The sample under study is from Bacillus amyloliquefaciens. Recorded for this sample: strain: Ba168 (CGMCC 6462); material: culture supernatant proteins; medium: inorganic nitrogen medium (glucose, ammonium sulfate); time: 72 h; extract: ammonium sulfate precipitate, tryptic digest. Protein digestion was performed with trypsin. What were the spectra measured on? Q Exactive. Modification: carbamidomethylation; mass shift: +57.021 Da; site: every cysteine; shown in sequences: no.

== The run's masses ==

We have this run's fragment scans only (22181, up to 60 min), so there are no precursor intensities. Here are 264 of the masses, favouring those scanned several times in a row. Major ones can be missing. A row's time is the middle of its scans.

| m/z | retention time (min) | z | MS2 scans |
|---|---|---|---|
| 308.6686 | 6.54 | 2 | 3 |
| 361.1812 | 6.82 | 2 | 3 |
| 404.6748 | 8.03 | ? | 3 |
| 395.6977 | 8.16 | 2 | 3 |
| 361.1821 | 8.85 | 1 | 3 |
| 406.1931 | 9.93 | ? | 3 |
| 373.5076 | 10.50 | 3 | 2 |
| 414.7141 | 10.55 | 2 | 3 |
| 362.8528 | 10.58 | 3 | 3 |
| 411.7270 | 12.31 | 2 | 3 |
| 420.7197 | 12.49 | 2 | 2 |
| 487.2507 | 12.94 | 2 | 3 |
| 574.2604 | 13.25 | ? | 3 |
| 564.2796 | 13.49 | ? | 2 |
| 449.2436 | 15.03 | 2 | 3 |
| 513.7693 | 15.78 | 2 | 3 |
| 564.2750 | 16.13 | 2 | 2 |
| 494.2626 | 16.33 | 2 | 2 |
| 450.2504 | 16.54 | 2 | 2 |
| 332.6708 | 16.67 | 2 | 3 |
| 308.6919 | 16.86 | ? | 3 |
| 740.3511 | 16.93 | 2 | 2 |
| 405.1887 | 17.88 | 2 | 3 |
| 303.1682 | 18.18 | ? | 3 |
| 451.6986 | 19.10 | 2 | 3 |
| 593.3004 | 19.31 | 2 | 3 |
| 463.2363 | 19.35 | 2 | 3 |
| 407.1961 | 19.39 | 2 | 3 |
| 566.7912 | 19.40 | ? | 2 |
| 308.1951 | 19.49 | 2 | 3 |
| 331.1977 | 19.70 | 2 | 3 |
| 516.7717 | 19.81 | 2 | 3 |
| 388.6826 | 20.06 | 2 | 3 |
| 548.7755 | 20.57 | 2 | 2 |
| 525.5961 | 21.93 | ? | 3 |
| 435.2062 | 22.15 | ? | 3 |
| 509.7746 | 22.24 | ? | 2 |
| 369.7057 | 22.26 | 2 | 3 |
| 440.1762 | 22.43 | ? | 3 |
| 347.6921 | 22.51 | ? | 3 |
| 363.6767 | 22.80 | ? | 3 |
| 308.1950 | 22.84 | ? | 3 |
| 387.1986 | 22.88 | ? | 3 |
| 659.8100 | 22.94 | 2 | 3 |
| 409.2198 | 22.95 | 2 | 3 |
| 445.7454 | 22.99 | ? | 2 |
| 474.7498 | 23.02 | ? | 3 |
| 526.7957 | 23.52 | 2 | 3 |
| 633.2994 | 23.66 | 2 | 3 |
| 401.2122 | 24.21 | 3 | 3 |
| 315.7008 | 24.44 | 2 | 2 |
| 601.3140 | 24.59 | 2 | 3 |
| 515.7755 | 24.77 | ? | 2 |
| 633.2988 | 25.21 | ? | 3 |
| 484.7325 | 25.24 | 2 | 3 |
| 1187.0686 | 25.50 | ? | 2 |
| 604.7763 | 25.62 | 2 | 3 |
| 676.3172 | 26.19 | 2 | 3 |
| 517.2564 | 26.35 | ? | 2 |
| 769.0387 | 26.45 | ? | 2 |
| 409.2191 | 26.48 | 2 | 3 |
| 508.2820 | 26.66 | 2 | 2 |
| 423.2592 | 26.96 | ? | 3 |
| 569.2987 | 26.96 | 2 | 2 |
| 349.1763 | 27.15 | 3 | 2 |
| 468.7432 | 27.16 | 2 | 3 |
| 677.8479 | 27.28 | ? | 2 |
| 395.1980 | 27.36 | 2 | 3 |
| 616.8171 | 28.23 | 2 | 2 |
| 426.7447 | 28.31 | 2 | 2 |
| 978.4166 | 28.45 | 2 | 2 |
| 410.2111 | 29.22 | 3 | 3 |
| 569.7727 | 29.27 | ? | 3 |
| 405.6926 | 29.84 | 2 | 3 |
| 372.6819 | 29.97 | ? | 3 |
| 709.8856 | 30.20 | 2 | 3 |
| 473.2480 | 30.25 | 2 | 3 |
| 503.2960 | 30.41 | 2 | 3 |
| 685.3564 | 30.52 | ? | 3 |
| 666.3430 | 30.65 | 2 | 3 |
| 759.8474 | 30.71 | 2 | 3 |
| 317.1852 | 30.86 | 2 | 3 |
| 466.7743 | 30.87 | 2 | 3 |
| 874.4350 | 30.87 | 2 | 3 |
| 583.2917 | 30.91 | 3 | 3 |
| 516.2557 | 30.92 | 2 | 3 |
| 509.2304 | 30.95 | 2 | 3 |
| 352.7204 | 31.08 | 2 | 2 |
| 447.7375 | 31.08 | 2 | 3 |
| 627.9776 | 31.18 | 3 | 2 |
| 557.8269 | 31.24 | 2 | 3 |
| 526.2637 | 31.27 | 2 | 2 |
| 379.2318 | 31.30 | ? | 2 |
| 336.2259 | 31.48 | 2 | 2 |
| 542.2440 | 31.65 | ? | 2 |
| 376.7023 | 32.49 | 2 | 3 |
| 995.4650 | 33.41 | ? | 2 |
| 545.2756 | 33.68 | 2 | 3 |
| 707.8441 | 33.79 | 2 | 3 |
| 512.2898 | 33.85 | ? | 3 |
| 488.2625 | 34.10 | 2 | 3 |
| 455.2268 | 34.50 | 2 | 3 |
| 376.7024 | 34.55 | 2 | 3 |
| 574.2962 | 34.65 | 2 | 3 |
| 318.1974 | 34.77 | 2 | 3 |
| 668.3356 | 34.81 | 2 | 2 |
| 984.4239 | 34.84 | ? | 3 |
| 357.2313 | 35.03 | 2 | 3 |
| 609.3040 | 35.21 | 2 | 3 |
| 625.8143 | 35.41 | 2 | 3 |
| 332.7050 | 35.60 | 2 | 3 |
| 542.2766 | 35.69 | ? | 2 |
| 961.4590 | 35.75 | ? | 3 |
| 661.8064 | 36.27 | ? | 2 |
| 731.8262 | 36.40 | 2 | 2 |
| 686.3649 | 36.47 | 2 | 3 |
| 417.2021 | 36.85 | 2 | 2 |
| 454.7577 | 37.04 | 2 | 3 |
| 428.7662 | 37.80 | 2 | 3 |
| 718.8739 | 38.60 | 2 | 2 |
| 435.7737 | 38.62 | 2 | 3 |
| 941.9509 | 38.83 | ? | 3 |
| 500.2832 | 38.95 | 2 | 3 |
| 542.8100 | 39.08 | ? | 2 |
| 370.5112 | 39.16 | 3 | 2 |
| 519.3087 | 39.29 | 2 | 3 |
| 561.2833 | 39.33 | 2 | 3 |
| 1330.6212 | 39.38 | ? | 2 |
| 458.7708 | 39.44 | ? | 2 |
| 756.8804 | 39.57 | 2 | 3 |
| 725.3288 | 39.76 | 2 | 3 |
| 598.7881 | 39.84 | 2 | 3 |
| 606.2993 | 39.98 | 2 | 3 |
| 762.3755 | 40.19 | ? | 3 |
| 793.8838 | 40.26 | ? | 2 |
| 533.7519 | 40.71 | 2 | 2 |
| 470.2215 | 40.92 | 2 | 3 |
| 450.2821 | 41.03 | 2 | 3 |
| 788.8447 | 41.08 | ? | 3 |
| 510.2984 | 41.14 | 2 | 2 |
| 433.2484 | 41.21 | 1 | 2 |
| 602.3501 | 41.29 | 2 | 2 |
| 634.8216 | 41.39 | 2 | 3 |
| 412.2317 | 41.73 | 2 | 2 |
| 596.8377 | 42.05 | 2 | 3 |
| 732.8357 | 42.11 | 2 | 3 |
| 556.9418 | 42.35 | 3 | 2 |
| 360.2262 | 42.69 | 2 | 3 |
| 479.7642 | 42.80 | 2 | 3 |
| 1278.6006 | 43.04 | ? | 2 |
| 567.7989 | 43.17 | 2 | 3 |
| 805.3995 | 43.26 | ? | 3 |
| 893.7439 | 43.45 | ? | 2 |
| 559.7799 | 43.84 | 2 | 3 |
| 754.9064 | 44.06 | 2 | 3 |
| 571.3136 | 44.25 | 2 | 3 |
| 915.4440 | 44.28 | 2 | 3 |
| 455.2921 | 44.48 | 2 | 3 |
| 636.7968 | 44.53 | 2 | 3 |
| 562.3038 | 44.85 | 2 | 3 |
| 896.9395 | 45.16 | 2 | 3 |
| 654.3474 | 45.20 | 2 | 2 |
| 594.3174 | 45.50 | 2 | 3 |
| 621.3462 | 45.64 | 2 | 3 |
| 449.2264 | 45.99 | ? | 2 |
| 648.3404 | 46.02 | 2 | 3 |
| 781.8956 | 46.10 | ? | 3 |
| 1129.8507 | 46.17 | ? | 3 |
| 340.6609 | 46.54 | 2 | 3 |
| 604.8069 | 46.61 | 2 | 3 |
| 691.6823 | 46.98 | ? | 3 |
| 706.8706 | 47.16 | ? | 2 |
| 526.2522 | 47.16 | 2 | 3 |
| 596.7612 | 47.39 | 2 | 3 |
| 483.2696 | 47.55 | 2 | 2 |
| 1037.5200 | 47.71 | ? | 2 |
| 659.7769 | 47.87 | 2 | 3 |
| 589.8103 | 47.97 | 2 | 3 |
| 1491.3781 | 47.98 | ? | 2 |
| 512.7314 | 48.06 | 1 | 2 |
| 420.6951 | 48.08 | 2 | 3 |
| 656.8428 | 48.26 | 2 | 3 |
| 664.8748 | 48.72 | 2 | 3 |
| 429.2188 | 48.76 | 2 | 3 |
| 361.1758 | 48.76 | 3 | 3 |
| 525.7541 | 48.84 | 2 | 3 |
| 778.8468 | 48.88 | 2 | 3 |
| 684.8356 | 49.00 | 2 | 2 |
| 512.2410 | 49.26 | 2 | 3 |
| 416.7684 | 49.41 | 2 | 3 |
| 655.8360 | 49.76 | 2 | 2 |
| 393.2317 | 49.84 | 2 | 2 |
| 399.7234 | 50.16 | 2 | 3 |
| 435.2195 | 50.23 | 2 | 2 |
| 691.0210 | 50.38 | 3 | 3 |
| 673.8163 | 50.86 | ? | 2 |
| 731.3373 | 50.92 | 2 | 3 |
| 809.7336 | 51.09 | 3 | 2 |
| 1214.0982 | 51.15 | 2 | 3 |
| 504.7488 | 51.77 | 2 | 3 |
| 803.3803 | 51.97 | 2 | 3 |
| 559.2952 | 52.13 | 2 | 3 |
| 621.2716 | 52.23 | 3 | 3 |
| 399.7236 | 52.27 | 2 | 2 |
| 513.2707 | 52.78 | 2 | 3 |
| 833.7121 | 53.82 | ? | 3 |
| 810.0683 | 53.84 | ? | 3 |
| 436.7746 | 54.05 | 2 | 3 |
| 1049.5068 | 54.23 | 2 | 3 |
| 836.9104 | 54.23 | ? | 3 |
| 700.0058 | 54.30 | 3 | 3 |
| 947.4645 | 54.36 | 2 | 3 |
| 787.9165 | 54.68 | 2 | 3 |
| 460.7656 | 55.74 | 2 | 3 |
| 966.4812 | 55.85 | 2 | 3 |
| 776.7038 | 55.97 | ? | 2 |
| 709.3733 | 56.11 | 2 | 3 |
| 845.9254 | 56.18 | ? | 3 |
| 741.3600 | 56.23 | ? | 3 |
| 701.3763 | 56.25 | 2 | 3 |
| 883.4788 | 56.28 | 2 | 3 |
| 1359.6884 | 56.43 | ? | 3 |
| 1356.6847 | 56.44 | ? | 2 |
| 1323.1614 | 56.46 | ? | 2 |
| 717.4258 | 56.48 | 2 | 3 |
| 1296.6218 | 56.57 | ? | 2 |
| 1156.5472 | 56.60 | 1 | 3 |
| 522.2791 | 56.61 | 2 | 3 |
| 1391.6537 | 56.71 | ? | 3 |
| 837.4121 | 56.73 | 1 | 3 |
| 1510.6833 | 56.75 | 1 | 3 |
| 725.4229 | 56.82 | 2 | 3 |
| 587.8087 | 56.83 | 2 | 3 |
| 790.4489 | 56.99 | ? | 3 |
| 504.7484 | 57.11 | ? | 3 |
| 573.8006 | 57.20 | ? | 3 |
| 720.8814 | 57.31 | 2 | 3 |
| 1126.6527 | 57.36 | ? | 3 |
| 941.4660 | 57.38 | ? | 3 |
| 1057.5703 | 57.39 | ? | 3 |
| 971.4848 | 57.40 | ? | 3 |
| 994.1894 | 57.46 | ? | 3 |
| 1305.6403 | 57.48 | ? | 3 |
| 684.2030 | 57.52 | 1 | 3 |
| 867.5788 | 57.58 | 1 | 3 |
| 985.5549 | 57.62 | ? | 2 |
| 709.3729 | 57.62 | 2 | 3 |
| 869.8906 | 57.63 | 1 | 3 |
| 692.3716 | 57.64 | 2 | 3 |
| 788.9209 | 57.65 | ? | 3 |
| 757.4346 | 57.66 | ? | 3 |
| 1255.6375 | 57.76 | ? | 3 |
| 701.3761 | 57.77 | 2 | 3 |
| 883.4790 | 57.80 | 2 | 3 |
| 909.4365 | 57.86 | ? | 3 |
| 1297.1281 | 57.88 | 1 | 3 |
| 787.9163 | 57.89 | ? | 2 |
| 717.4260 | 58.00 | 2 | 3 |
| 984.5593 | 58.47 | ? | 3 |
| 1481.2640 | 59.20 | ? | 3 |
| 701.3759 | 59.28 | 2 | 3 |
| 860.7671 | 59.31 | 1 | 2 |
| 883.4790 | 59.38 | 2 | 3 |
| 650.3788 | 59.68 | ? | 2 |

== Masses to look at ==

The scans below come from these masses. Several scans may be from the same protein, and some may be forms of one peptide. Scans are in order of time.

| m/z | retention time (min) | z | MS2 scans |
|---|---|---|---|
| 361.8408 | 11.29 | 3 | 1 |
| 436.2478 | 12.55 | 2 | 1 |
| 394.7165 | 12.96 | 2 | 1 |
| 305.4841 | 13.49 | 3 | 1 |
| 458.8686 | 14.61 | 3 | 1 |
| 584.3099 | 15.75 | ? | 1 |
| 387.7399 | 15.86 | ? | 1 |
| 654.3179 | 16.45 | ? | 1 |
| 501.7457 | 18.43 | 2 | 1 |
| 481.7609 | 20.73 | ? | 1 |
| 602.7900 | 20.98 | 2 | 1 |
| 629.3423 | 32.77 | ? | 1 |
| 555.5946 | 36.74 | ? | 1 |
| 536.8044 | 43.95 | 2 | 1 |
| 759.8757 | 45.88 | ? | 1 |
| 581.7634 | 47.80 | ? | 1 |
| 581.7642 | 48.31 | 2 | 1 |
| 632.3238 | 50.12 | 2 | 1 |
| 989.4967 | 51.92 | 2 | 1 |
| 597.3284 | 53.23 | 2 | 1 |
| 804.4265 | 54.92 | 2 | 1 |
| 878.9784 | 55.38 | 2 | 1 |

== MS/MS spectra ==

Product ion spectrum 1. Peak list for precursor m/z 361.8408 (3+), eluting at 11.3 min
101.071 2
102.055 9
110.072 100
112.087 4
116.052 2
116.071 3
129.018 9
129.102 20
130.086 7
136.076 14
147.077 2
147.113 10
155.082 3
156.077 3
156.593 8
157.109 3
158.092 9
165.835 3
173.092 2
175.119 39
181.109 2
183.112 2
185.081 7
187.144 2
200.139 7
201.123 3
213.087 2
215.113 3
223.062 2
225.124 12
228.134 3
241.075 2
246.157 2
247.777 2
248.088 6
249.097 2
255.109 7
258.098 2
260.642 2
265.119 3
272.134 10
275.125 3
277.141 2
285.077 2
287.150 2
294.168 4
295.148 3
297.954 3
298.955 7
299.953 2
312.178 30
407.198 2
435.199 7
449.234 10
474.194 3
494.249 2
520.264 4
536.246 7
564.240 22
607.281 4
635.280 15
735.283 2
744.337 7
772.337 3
Rank 1: DRYEAHHR
Assignment confidence: 0.99
Next best: none
Protein: ATP-dependent protease ATP-binding subunit ClpC (clpC, A0A9Q3LIJ4)
Ions assigned: 175.12 y1 | 312.18 y2 | 156.59 y2^2 | 449.23 y3 | 225.12 y3^2 | 260.64 y4^2 | 272.13 b2 | 435.20 b3 | 564.24 b4 | 635.28 b5 | 772.34 b6 | 157.11 y1-H2O | 158.09 y1-NH3 | 294.17 y2-H2O | 295.15 y2-NH3 | 255.11 b2-NH3 | 407.20 a3 | 536.25 a4 | 607.28 a5 | 275.13 internal HH | 102.06 immonium E | 110.07 immonium H | 112.09 immonium R-NH3 | 136.08 immonium Y

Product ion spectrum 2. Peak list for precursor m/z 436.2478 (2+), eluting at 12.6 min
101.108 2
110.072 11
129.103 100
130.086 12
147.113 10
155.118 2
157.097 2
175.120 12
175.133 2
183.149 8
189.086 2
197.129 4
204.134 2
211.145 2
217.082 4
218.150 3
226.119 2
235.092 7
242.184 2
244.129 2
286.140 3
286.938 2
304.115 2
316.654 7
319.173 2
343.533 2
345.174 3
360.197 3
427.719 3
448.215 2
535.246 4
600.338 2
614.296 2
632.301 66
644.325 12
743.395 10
Rank 1: KVGDPVEK
Assignment confidence: 0.90
Next best: none
Protein: Dihydrolipoamide acetyltransferase component of pyruvate dehydrogenase complex (PV946_19725, A0AAP3YI29)
Ions assigned: 147.11 y1 | 644.33 y6 | 743.40 y7 | 129.10 y1-H2O | 130.09 y1-NH3 | 211.15 b2-NH3 | 101.11 a1

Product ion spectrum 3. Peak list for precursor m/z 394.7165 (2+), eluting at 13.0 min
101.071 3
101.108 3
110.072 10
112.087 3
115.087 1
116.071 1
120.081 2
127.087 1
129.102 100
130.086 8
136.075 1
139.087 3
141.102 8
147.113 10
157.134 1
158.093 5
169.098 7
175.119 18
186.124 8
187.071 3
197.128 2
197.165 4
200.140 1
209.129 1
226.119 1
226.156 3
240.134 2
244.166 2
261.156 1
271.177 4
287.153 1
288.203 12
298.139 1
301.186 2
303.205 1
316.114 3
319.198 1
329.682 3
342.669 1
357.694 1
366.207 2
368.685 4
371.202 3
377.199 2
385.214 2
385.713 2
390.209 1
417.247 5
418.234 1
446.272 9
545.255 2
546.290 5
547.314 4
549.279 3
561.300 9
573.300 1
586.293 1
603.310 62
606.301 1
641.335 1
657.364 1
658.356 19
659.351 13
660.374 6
Rank 1: GKGEELR
Assignment confidence: 0.99
Next best: none
Protein: Homoserine kinase (thrB, A0AAP7NAG1)
Ions assigned: 175.12 y1 | 288.20 y2 | 417.25 y3 | 546.29 y4 | 603.31 y5 | 366.21 y6^2 | 186.12 b2 | 158.09 y1-NH3 | 271.18 y2-NH3 | 357.69 y6-NH3^2 | 169.10 b2-NH3 | 226.12 b3-NH3 | 385.71 parent-H2O^2 | 316.11 internal GEE | 101.11 immonium K | 112.09 immonium R-NH3

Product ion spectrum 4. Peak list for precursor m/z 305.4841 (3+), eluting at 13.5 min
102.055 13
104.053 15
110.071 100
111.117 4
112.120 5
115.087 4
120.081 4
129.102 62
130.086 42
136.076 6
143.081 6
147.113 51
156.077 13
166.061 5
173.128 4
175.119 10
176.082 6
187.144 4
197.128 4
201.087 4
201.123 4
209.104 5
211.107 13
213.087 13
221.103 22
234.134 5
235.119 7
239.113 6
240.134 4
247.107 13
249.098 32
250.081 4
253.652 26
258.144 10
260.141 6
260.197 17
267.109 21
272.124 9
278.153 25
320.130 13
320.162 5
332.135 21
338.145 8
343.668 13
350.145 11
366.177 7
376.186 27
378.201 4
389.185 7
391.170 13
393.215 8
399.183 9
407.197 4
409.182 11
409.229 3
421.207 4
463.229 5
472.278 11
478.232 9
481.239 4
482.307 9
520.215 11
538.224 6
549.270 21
Rank 1: VEHAAEMK
Assignment confidence: 0.99
Next best: none
Protein: Homoserine kinase (thrB, A0AAP7NAG1)
Ions assigned: 147.11 y1 | 278.15 y2 | 407.20 y3 | 478.23 y4 | 549.27 y5 | 343.67 y6^2 | 366.18 b3 | 129.10 y1-H2O | 130.09 y1-NH3 | 260.14 y2-H2O | 389.19 y3-H2O | 399.18 y7-H2O^2 | 211.11 b2-H2O | 201.12 a2 | 272.12 internal AAE | 338.15 internal EHA | 409.18 internal EHAA | 102.06 immonium E | 104.05 immonium M | 110.07 immonium H

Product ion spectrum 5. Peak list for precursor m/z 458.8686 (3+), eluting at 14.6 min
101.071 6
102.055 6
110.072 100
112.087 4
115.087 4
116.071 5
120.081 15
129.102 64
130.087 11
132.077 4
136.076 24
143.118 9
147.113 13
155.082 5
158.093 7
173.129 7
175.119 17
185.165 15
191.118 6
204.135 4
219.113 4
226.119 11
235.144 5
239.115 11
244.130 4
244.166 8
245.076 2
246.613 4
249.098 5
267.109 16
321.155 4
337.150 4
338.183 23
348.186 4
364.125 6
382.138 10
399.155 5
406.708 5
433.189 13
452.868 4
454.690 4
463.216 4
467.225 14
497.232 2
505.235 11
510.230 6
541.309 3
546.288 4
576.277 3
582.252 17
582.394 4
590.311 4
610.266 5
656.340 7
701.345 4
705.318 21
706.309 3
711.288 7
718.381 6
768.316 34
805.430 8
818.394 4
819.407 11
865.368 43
Rank 1: HEDKPGEN(+0.98)EYR
Assignment confidence: 0.99
Next best: none
Protein: Heavy metal translocating P-type ATPase (PV946_17350, A0AAP3YGU3)
Ions assigned: 175.12 y1 | 338.18 y2 | 467.23 y3 | 582.25 y4 | 711.29 y5 | 768.32 y6 | 865.37 y7 | 433.19 y7^2 | 497.23 y8^2 | 267.11 b2 | 382.14 b3 | 510.23 b4 | 454.69 b8^2 | 158.09 y1-NH3 | 321.16 y2-NH3 | 610.27 y10-H2O^2 | 249.10 b2-H2O | 364.13 b3-H2O | 246.61 b4-H2O^2 | 239.12 a2 | 452.87 parent-H2O^3 | 155.08 internal PG | 244.13 internal DK | 245.08 internal ED | 102.06 immonium E | 110.07 immonium H | 112.09 immonium R-NH3 | 136.08 immonium Y

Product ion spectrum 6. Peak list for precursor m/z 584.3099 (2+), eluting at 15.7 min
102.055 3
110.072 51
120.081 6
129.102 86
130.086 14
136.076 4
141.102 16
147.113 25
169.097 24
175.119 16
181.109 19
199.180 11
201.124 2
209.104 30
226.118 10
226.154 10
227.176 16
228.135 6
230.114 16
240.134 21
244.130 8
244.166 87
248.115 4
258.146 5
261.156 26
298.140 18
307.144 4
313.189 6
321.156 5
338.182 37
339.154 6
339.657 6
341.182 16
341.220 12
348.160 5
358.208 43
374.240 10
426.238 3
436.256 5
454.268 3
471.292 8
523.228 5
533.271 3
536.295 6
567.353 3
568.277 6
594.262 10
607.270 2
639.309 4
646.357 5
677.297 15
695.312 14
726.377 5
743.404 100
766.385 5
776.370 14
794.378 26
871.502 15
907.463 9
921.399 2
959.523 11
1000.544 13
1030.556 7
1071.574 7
Rank 1: HAGEQATVINK
Assignment confidence: 0.99
Next best: none
Protein: Divergent PAP2 family protein (PV946_18140, A0AAP4DJQ3)
Ions assigned: 147.11 y1 | 261.16 y2 | 374.24 y3 | 959.52 y9 | 1030.56 y10 | 209.10 b2 | 523.23 b5 | 594.26 b6 | 695.31 b7 | 348.16 b7^2 | 794.38 b8 | 907.46 b9 | 129.10 y1-H2O | 130.09 y1-NH3 | 244.13 y2-NH3 | 248.12 b3-H2O | 677.30 b7-H2O | 339.15 b7-H2O^2 | 776.37 b8-H2O | 181.11 a2 | 766.39 a8 | 102.06 immonium E | 110.07 immonium H

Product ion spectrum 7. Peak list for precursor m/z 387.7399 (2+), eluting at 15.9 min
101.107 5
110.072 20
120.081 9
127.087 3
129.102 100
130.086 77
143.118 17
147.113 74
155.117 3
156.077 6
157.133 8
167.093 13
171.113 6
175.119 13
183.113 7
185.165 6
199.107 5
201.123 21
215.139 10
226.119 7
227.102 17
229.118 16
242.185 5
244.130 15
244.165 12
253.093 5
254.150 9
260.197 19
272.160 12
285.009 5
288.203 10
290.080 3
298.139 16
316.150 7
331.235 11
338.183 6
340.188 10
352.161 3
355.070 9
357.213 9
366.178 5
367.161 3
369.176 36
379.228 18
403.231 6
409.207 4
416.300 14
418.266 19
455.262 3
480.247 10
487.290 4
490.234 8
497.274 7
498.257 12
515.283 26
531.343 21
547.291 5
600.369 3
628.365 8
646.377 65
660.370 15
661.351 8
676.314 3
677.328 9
Rank 1: KDISAIK
Assignment confidence: 0.99
Next best: none
Protein: GutB1 (gutB1, I7BBM9)
Ions assigned: 147.11 y1 | 260.20 y2 | 331.24 y3 | 418.27 y4 | 646.38 y6 | 244.13 b2 | 357.21 b3 | 515.28 b5 | 628.37 b6 | 129.10 y1-H2O | 130.09 y1-NH3 | 242.19 y2-H2O | 201.12 y4-NH3^2 | 226.12 b2-H2O | 227.10 b2-NH3 | 340.19 b3-NH3 | 497.27 b5-H2O | 498.26 b5-NH3 | 101.11 a1 | 487.29 a5 | 600.37 a6 | 379.23 parent-NH3^2 | 229.12 internal DI | 254.15 internal ISA-H2O | 272.16 internal ISA | 298.14 internal DIS-H2O | 316.15 internal DIS

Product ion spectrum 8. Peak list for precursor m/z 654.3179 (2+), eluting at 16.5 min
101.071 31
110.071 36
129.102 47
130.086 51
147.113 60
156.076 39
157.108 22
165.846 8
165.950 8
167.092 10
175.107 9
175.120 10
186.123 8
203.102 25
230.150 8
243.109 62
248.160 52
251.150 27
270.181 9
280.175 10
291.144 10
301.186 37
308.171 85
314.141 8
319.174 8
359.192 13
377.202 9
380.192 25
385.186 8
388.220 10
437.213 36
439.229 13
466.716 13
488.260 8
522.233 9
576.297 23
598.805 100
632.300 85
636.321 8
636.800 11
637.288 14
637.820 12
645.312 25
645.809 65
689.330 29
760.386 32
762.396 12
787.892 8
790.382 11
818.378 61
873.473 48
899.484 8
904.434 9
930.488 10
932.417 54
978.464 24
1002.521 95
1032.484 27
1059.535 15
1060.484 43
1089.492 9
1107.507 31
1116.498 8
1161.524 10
Rank 1: RPSFSNENQTK
Assignment confidence: 0.85
Next best: something else, 0.15
Protein: Beta-ketoacyl synthase N-terminal-like domain-containing protein (PV946_01900, A0AAP4DGQ2)
Ions assigned: 147.11 y1 | 248.16 y2 | 488.26 b4 | 689.33 b6 | 818.38 b7 | 932.42 b8 | 466.72 b8^2 | 1060.48 b9 | 1161.52 b10 | 129.10 y1-H2O | 130.09 y1-NH3 | 230.15 y2-H2O | 359.19 y3-NH3 | 522.23 b9-NH3^2 | 790.38 a7 | 1032.48 a9 | 645.31 parent-H2O^2 | 645.81 parent-NH3^2 | 101.07 immonium Q

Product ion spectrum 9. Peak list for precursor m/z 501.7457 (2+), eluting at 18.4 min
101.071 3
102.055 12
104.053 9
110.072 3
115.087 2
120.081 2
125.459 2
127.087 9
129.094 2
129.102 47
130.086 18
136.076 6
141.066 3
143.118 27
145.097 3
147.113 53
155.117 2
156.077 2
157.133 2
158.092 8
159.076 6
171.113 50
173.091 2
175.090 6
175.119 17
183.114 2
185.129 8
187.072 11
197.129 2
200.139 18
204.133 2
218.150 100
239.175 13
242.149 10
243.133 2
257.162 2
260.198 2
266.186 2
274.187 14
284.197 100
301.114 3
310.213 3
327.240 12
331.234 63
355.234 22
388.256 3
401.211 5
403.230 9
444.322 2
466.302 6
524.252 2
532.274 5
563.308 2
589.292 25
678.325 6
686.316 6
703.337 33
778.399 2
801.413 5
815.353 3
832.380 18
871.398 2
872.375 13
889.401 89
Rank 1: IGENGEEVR
Assignment confidence: 0.99
Next best: none
Protein: Dihydrolipoamide acetyltransferase component of pyruvate dehydrogenase complex (PV946_19725, A0AAP3YI29)
Ions assigned: 175.12 y1 | 274.19 y2 | 403.23 y3 | 532.27 y4 | 589.29 y5 | 703.34 y6 | 832.38 y7 | 889.40 y8 | 171.11 b2 | 158.09 y1-NH3 | 257.16 y2-NH3 | 686.32 y6-NH3 | 815.35 y7-NH3 | 871.40 y8-H2O | 872.38 y8-NH3 | 143.12 a2 | 301.11 internal GEN | 102.06 immonium E

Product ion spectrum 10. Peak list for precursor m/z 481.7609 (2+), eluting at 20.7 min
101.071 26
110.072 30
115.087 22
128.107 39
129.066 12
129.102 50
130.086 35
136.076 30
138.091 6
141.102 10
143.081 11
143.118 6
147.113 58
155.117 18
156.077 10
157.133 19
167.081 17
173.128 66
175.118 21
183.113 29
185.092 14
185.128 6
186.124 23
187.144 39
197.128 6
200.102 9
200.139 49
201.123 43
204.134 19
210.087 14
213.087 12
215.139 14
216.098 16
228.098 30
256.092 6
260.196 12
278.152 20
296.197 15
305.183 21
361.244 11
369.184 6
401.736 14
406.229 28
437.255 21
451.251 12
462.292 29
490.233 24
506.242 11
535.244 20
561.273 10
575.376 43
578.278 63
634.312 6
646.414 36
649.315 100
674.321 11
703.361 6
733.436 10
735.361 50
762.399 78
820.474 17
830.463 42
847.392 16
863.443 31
Rank 1: VTLAGDTTGK
Assignment confidence: 0.99
Next best: none
Protein: LytR family transcriptional regulator (BKP66_08075, A0AAP7N903)
Ions assigned: 147.11 y1 | 204.13 y2 | 305.18 y3 | 406.23 y4 | 578.28 y6 | 649.32 y7 | 762.40 y8 | 863.44 y9 | 201.12 b2 | 129.10 y1-H2O | 130.09 y1-NH3 | 186.12 y2-H2O | 183.11 b2-H2O | 296.20 b3-H2O | 173.13 a2
Probably co-isolated: AASSALTTIK (2+), giving 143.08 b2 | 260.20 y2 | 361.24 y3 | 462.29 y4 | 575.38 y5 | 646.41 y6 | 703.36 b8 | 820.47 y8

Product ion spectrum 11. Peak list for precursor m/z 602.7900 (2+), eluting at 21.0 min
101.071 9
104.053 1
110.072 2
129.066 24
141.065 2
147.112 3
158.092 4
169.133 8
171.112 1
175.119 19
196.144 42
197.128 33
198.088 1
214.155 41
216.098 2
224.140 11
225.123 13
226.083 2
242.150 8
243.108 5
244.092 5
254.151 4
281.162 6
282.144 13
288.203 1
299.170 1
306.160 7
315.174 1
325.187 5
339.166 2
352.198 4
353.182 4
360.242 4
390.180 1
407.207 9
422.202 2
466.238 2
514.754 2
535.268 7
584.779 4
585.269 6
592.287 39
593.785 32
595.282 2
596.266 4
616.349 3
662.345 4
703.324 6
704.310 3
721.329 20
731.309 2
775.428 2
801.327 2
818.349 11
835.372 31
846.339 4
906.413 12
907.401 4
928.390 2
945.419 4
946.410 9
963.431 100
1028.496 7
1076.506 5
Rank 1: QIGRDAMEER
Assignment confidence: 0.25
Next best: something else, 0.75
Protein: Non-ribosomal peptide synthetase (BKP66_00630, A0AAP7N8S8), if the peptide is right
Ions assigned: 175.12 y1 | 906.41 y7 | 963.43 y8 | 1076.51 y9 | 242.15 b2 | 299.17 b3 | 158.09 y1-NH3 | 945.42 y8-H2O | 946.41 y8-NH3 | 224.14 b2-H2O | 225.12 b2-NH3 | 281.16 b3-H2O | 282.14 b3-NH3 | 101.07 a1 | 214.16 a2 | 593.79 parent-H2O^2 | 171.11 internal IG | 104.05 immonium M

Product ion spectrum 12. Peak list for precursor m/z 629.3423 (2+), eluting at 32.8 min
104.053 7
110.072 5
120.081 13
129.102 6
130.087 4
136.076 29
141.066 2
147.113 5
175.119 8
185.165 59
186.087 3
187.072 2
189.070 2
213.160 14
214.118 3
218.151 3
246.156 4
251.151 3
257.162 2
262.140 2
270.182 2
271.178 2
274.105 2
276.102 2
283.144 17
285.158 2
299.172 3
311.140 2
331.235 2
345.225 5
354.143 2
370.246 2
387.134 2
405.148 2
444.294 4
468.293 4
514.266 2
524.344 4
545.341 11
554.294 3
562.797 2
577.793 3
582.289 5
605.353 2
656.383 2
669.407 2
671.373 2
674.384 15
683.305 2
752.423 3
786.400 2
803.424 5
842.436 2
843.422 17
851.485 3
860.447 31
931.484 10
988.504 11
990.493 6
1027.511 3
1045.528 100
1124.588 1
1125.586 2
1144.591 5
Rank 1: LVGGAGEETVVAR
Assignment confidence: 0.99
Next best: none
Protein: Flotillin-like protein FloA (floA, A0AAP7TAT7)
Ions assigned: 175.12 y1 | 246.16 y2 | 345.23 y3 | 444.29 y4 | 545.34 y5 | 674.38 y6 | 803.42 y7 | 860.45 y8 | 931.48 y9 | 988.50 y10 | 1045.53 y11 | 1144.59 y12 | 213.16 b2 | 270.18 b3 | 786.40 y7-NH3 | 842.44 y8-H2O | 843.42 y8-NH3 | 1027.51 y11-H2O | 514.27 y11-H2O^2 | 185.17 a2 | 186.09 internal GGA | 187.07 internal GE | 214.12 internal VGG | 285.16 internal VGGA

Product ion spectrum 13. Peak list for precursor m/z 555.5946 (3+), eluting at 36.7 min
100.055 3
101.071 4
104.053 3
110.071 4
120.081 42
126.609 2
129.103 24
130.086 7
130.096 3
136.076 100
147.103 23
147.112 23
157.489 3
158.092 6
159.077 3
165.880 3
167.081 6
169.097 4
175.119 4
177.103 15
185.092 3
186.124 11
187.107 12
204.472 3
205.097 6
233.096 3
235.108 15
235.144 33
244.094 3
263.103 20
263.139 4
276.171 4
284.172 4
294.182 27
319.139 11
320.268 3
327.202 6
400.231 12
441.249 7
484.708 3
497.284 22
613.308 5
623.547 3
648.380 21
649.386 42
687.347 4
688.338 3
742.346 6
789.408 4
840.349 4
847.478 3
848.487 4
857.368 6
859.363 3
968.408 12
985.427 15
Rank 1: YVGFNVQDESQNHK
Assignment confidence: 0.95
Next best: none
Protein: ATP-dependent protease ATP-binding subunit ClpC (clpC, A0A9Q3LIJ4)
Ions assigned: 147.11 y1 | 284.17 y2 | 613.31 y5 | 742.35 y6 | 857.37 y7 | 985.43 y8 | 263.14 b2 | 129.10 y1-H2O | 130.09 y1-NH3 | 840.35 y7-NH3 | 968.41 y8-NH3 | 484.71 y8-NH3^2 | 235.14 a2 | 177.10 internal GF-CO | 205.10 internal GF | 244.09 internal QD | 319.14 internal GFN | 101.07 immonium Q | 110.07 immonium H | 120.08 immonium F | 136.08 immonium Y

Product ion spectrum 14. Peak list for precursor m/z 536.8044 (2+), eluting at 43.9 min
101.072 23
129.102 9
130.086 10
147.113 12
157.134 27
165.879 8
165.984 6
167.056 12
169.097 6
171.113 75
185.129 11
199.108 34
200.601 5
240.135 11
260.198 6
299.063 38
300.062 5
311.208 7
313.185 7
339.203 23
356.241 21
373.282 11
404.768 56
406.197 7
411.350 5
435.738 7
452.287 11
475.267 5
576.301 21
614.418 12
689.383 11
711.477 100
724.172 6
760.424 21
Rank 1: ALQALGLGSDK
Assignment confidence: 0.99
Next best: none
Protein: ATP-dependent protease ATP-binding subunit ClpC (clpC, A0A9Q3LIJ4)
Ions assigned: 147.11 y1 | 406.20 y4 | 576.30 y6 | 689.38 y7 | 760.42 y8 | 185.13 b2 | 313.19 b3 | 129.10 y1-H2O | 130.09 y1-NH3 | 435.74 y9-H2O^2 | 157.13 a2 | 101.07 immonium Q

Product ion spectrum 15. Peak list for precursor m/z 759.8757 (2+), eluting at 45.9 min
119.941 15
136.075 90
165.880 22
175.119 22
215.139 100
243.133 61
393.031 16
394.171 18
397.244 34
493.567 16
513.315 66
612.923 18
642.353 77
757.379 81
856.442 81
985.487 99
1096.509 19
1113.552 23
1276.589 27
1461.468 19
Rank 1: LEYQEVDEPQIR
Assignment confidence: 0.99
Next best: none
Protein: GutB1 (gutB1, I7BBM9)
Ions assigned: 175.12 y1 | 513.32 y4 | 642.35 y5 | 757.38 y6 | 856.44 y7 | 985.49 y8 | 1113.55 y9 | 243.13 b2 | 1096.51 y9-NH3 | 215.14 a2 | 136.08 immonium Y

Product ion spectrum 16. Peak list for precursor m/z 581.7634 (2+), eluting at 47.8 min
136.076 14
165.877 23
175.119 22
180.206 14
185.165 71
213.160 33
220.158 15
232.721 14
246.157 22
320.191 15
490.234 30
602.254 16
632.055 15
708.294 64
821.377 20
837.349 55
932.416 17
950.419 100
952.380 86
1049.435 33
Rank 1: IPDSMEWER
Assignment confidence: 0.99
Next best: none
Protein: GutB1 (gutB1, I7BBM9)
Ions assigned: 175.12 y1 | 490.23 y3 | 837.35 y6 | 952.38 y7 | 1049.44 y8 | 602.25 y4-NH3

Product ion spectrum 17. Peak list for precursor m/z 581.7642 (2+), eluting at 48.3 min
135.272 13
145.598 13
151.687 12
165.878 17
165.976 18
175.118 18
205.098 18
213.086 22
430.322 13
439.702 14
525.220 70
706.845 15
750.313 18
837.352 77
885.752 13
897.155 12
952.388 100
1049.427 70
Same precursor as scan 16. Recurring here: scan 16's y1, y6, y7 and y8.
Rank 1: IPDSMEWER
Assignment confidence: 0.99
Next best: none
Protein: GutB1 (gutB1, I7BBM9)
Ions assigned: 175.12 y1 | 750.31 y5 | 837.35 y6 | 952.39 y7 | 1049.43 y8 | 525.22 y8^2 | 213.09 internal PD

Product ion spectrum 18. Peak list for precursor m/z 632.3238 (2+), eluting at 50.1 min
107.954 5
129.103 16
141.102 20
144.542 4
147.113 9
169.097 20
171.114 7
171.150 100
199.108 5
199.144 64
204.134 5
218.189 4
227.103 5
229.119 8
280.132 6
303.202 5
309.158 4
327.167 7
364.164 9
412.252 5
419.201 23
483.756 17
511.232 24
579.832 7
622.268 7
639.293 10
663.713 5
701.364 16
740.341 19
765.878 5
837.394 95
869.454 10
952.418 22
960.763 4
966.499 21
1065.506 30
Rank 1: VVIDPTQFCGK
Assignment confidence: 0.99
Next best: none
Protein: GutB1 (gutB1, I7BBM9)
Ions assigned: 147.11 y1 | 204.13 y2 | 364.16 y3 | 511.23 y4 | 639.29 y5 | 740.34 y6 | 837.39 y7 | 419.20 y7^2 | 952.42 y8 | 1065.51 y9 | 199.14 b2 | 129.10 y1-H2O | 622.27 y5-NH3 | 171.15 a2 | 171.11 internal PT-CO | 199.11 internal PT | 229.12 internal ID | 309.16 internal PTQ-H2O | 327.17 internal PTQ

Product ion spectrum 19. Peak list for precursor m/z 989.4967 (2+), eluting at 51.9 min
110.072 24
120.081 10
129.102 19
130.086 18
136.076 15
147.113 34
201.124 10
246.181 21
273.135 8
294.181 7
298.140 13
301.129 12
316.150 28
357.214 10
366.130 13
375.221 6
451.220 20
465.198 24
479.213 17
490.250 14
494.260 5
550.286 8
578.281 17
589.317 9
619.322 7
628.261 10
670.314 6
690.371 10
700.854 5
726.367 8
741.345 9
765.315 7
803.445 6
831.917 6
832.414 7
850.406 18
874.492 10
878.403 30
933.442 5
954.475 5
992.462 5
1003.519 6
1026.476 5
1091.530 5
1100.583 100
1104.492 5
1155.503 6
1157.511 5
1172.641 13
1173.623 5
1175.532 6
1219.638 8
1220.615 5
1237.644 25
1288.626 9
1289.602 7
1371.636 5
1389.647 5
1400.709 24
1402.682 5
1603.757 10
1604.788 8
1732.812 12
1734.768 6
Rank 1: ISDYVYHPEALTVDEVK
Assignment confidence: 0.99
Next best: none
Protein: GutB1 (gutB1, I7BBM9)
Ions assigned: 147.11 y1 | 246.18 y2 | 375.22 y3 | 490.25 y4 | 589.32 y5 | 690.37 y6 | 803.45 y7 | 874.49 y8 | 1003.52 y9 | 1100.58 y10 | 1237.64 y11 | 619.32 y11^2 | 1400.71 y12 | 700.85 y12^2 | 831.92 y14^2 | 201.12 b2 | 316.15 b3 | 479.21 b4 | 578.28 b5 | 741.35 b6 | 878.40 b7 | 1104.49 b9 | 1175.53 b10 | 1288.63 b11 | 1389.65 b12 | 1603.76 b14 | 1732.81 b15 | 129.10 y1-H2O | 130.09 y1-NH3 | 357.21 y3-H2O | 1219.64 y11-H2O | 1220.62 y11-NH3 | 298.14 b3-H2O | 1157.51 b10-H2O | 1371.64 b12-H2O | 451.22 a4 | 550.29 a5 | 850.41 a7 | 273.14 internal YH-CO | 301.13 internal YH | 366.13 internal SDY | 465.20 internal SDYV | 110.07 immonium H | 136.08 immonium Y | 832.41 y14^2 M+1

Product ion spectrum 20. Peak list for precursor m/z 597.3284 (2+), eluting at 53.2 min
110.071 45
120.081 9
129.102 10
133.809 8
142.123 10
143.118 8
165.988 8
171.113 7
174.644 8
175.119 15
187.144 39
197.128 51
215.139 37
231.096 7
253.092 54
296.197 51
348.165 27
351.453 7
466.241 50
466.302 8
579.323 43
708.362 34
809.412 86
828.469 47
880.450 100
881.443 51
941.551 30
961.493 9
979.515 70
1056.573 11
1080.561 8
Rank 1: LTVATEIGSFR
Assignment confidence: 0.99
Next best: none
Protein: GutB1 (gutB1, I7BBM9)
Ions assigned: 175.12 y1 | 466.24 y4 | 579.32 y5 | 708.36 y6 | 809.41 y7 | 880.45 y8 | 979.52 y9 | 1080.56 y10 | 215.14 b2 | 197.13 b2-H2O | 296.20 b3-H2O | 187.14 a2 | 143.12 internal VA-CO | 171.11 internal VA | 231.10 internal TE | 120.08 immonium F

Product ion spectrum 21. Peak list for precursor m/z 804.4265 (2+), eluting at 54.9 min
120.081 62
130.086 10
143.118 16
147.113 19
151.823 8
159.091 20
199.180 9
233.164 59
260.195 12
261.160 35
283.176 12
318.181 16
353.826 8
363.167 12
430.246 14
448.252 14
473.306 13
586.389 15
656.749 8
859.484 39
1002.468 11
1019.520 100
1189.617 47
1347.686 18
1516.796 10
Rank 1: IFGTGICGTDLNVLK
Assignment confidence: 0.99
Next best: none
Protein: GutB1 (gutB1, I7BBM9)
Ions assigned: 147.11 y1 | 260.20 y2 | 473.31 y4 | 586.39 y5 | 859.48 y8 | 430.25 y8^2 | 1019.52 y9 | 1189.62 y11 | 1347.69 y13 | 261.16 b2 | 318.18 b3 | 130.09 y1-NH3 | 233.16 a2 | 363.17 internal FGTG | 120.08 immonium F

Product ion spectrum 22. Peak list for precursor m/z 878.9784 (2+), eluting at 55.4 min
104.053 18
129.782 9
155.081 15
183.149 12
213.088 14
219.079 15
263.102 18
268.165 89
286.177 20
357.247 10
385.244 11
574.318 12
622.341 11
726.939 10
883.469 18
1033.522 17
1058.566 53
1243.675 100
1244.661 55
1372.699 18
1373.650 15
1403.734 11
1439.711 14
Rank 1: ATLVEPLSCVLNVVDK
Assignment confidence: 0.90
Next best: none
Protein: GutB1 (gutB1, I7BBM9)
Ions assigned: 574.32 y5 | 1033.52 y9 | 1243.68 y11 | 622.34 y11^2 | 1372.70 y12 | 286.18 b3 | 385.24 b4 | 155.08 b2-H2O | 268.17 b3-H2O | 357.25 a4

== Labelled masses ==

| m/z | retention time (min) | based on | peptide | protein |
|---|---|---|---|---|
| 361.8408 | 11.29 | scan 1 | DRYEAHHR | clpC |
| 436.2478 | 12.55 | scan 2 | KVGDPVEK | Dihydrolipoamide acetyltransferase component of pyruvate dehydrogenase complex (A0AAP3YI29) |
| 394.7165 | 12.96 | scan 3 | GKGEELR | thrB |
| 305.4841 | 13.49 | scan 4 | VEHAAEMK | thrB |
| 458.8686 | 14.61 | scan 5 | HEDKPGEN(+0.98)EYR | Heavy metal translocating P-type ATPase (A0AAP3YGU3) |
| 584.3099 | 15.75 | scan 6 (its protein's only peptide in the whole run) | HAGEQATVINK | Divergent PAP2 family protein (A0AAP4DJQ3) (rests on one peptide) |
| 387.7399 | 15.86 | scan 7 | KDISAIK | gutB1 |
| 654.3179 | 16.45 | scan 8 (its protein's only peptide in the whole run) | RPSFSNENQTK | Beta-ketoacyl synthase N-terminal-like domain-containing protein (A0AAP4DGQ2) (rests on one peptide) |
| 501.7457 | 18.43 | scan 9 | IGENGEEVR | Dihydrolipoamide acetyltransferase component of pyruvate dehydrogenase complex (A0AAP3YI29) |
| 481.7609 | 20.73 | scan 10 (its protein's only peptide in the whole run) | VTLAGDTTGK | LytR family transcriptional regulator (A0AAP7N903) (rests on one peptide) |
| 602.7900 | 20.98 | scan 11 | QIGRDAMEER (only a guess) | Non-ribosomal peptide synthetase (A0AAP7N8S8), if the peptide is right |
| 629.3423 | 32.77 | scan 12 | LVGGAGEETVVAR | floA |
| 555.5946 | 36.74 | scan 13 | YVGFNVQDESQNHK | clpC |
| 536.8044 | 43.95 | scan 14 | ALQALGLGSDK | clpC |
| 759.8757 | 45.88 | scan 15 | LEYQEVDEPQIR | gutB1 |
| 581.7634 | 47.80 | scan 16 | IPDSMEWER | gutB1 |
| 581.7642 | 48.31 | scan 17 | IPDSMEWER | gutB1 |
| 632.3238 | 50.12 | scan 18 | VVIDPTQFCGK | gutB1 |
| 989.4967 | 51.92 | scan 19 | ISDYVYHPEALTVDEVK | gutB1 |
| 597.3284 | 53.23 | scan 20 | LTVATEIGSFR | gutB1 |
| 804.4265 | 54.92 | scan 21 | IFGTGICGTDLNVLK | gutB1 |
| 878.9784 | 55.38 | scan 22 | ATLVEPLSCVLNVVDK | gutB1 |

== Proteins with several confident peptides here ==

- Scans 1, 13 and 14: 3 peptides of ATP-dependent protease ATP-binding subunit ClpC (clpC, A0A9Q3LIJ4). These scans cover residues 49-59, 356-363 and 670-683 of its 810 residues.
- Scans 2 and 9: 2 peptides of Dihydrolipoamide acetyltransferase component of pyruvate dehydrogenase complex (PV946_19725, A0AAP3YI29). These scans cover residues 25-32 and 76-84 of its 399 residues.
- Scans 3 and 4: 2 peptides of Homoserine kinase (thrB, A0AAP7NAG1). These scans cover residues 240-247 and 268-274 of its 309 residues.
- Scans 7, 15, 16, 17, 18, 19, 20, 21 and 22: 8 peptides of GutB1 (gutB1, I7BBM9). These scans cover residues 12-23, 32-46, 81-91, 133-157, 188-198, 205-221 and 332-338 of its 348 residues.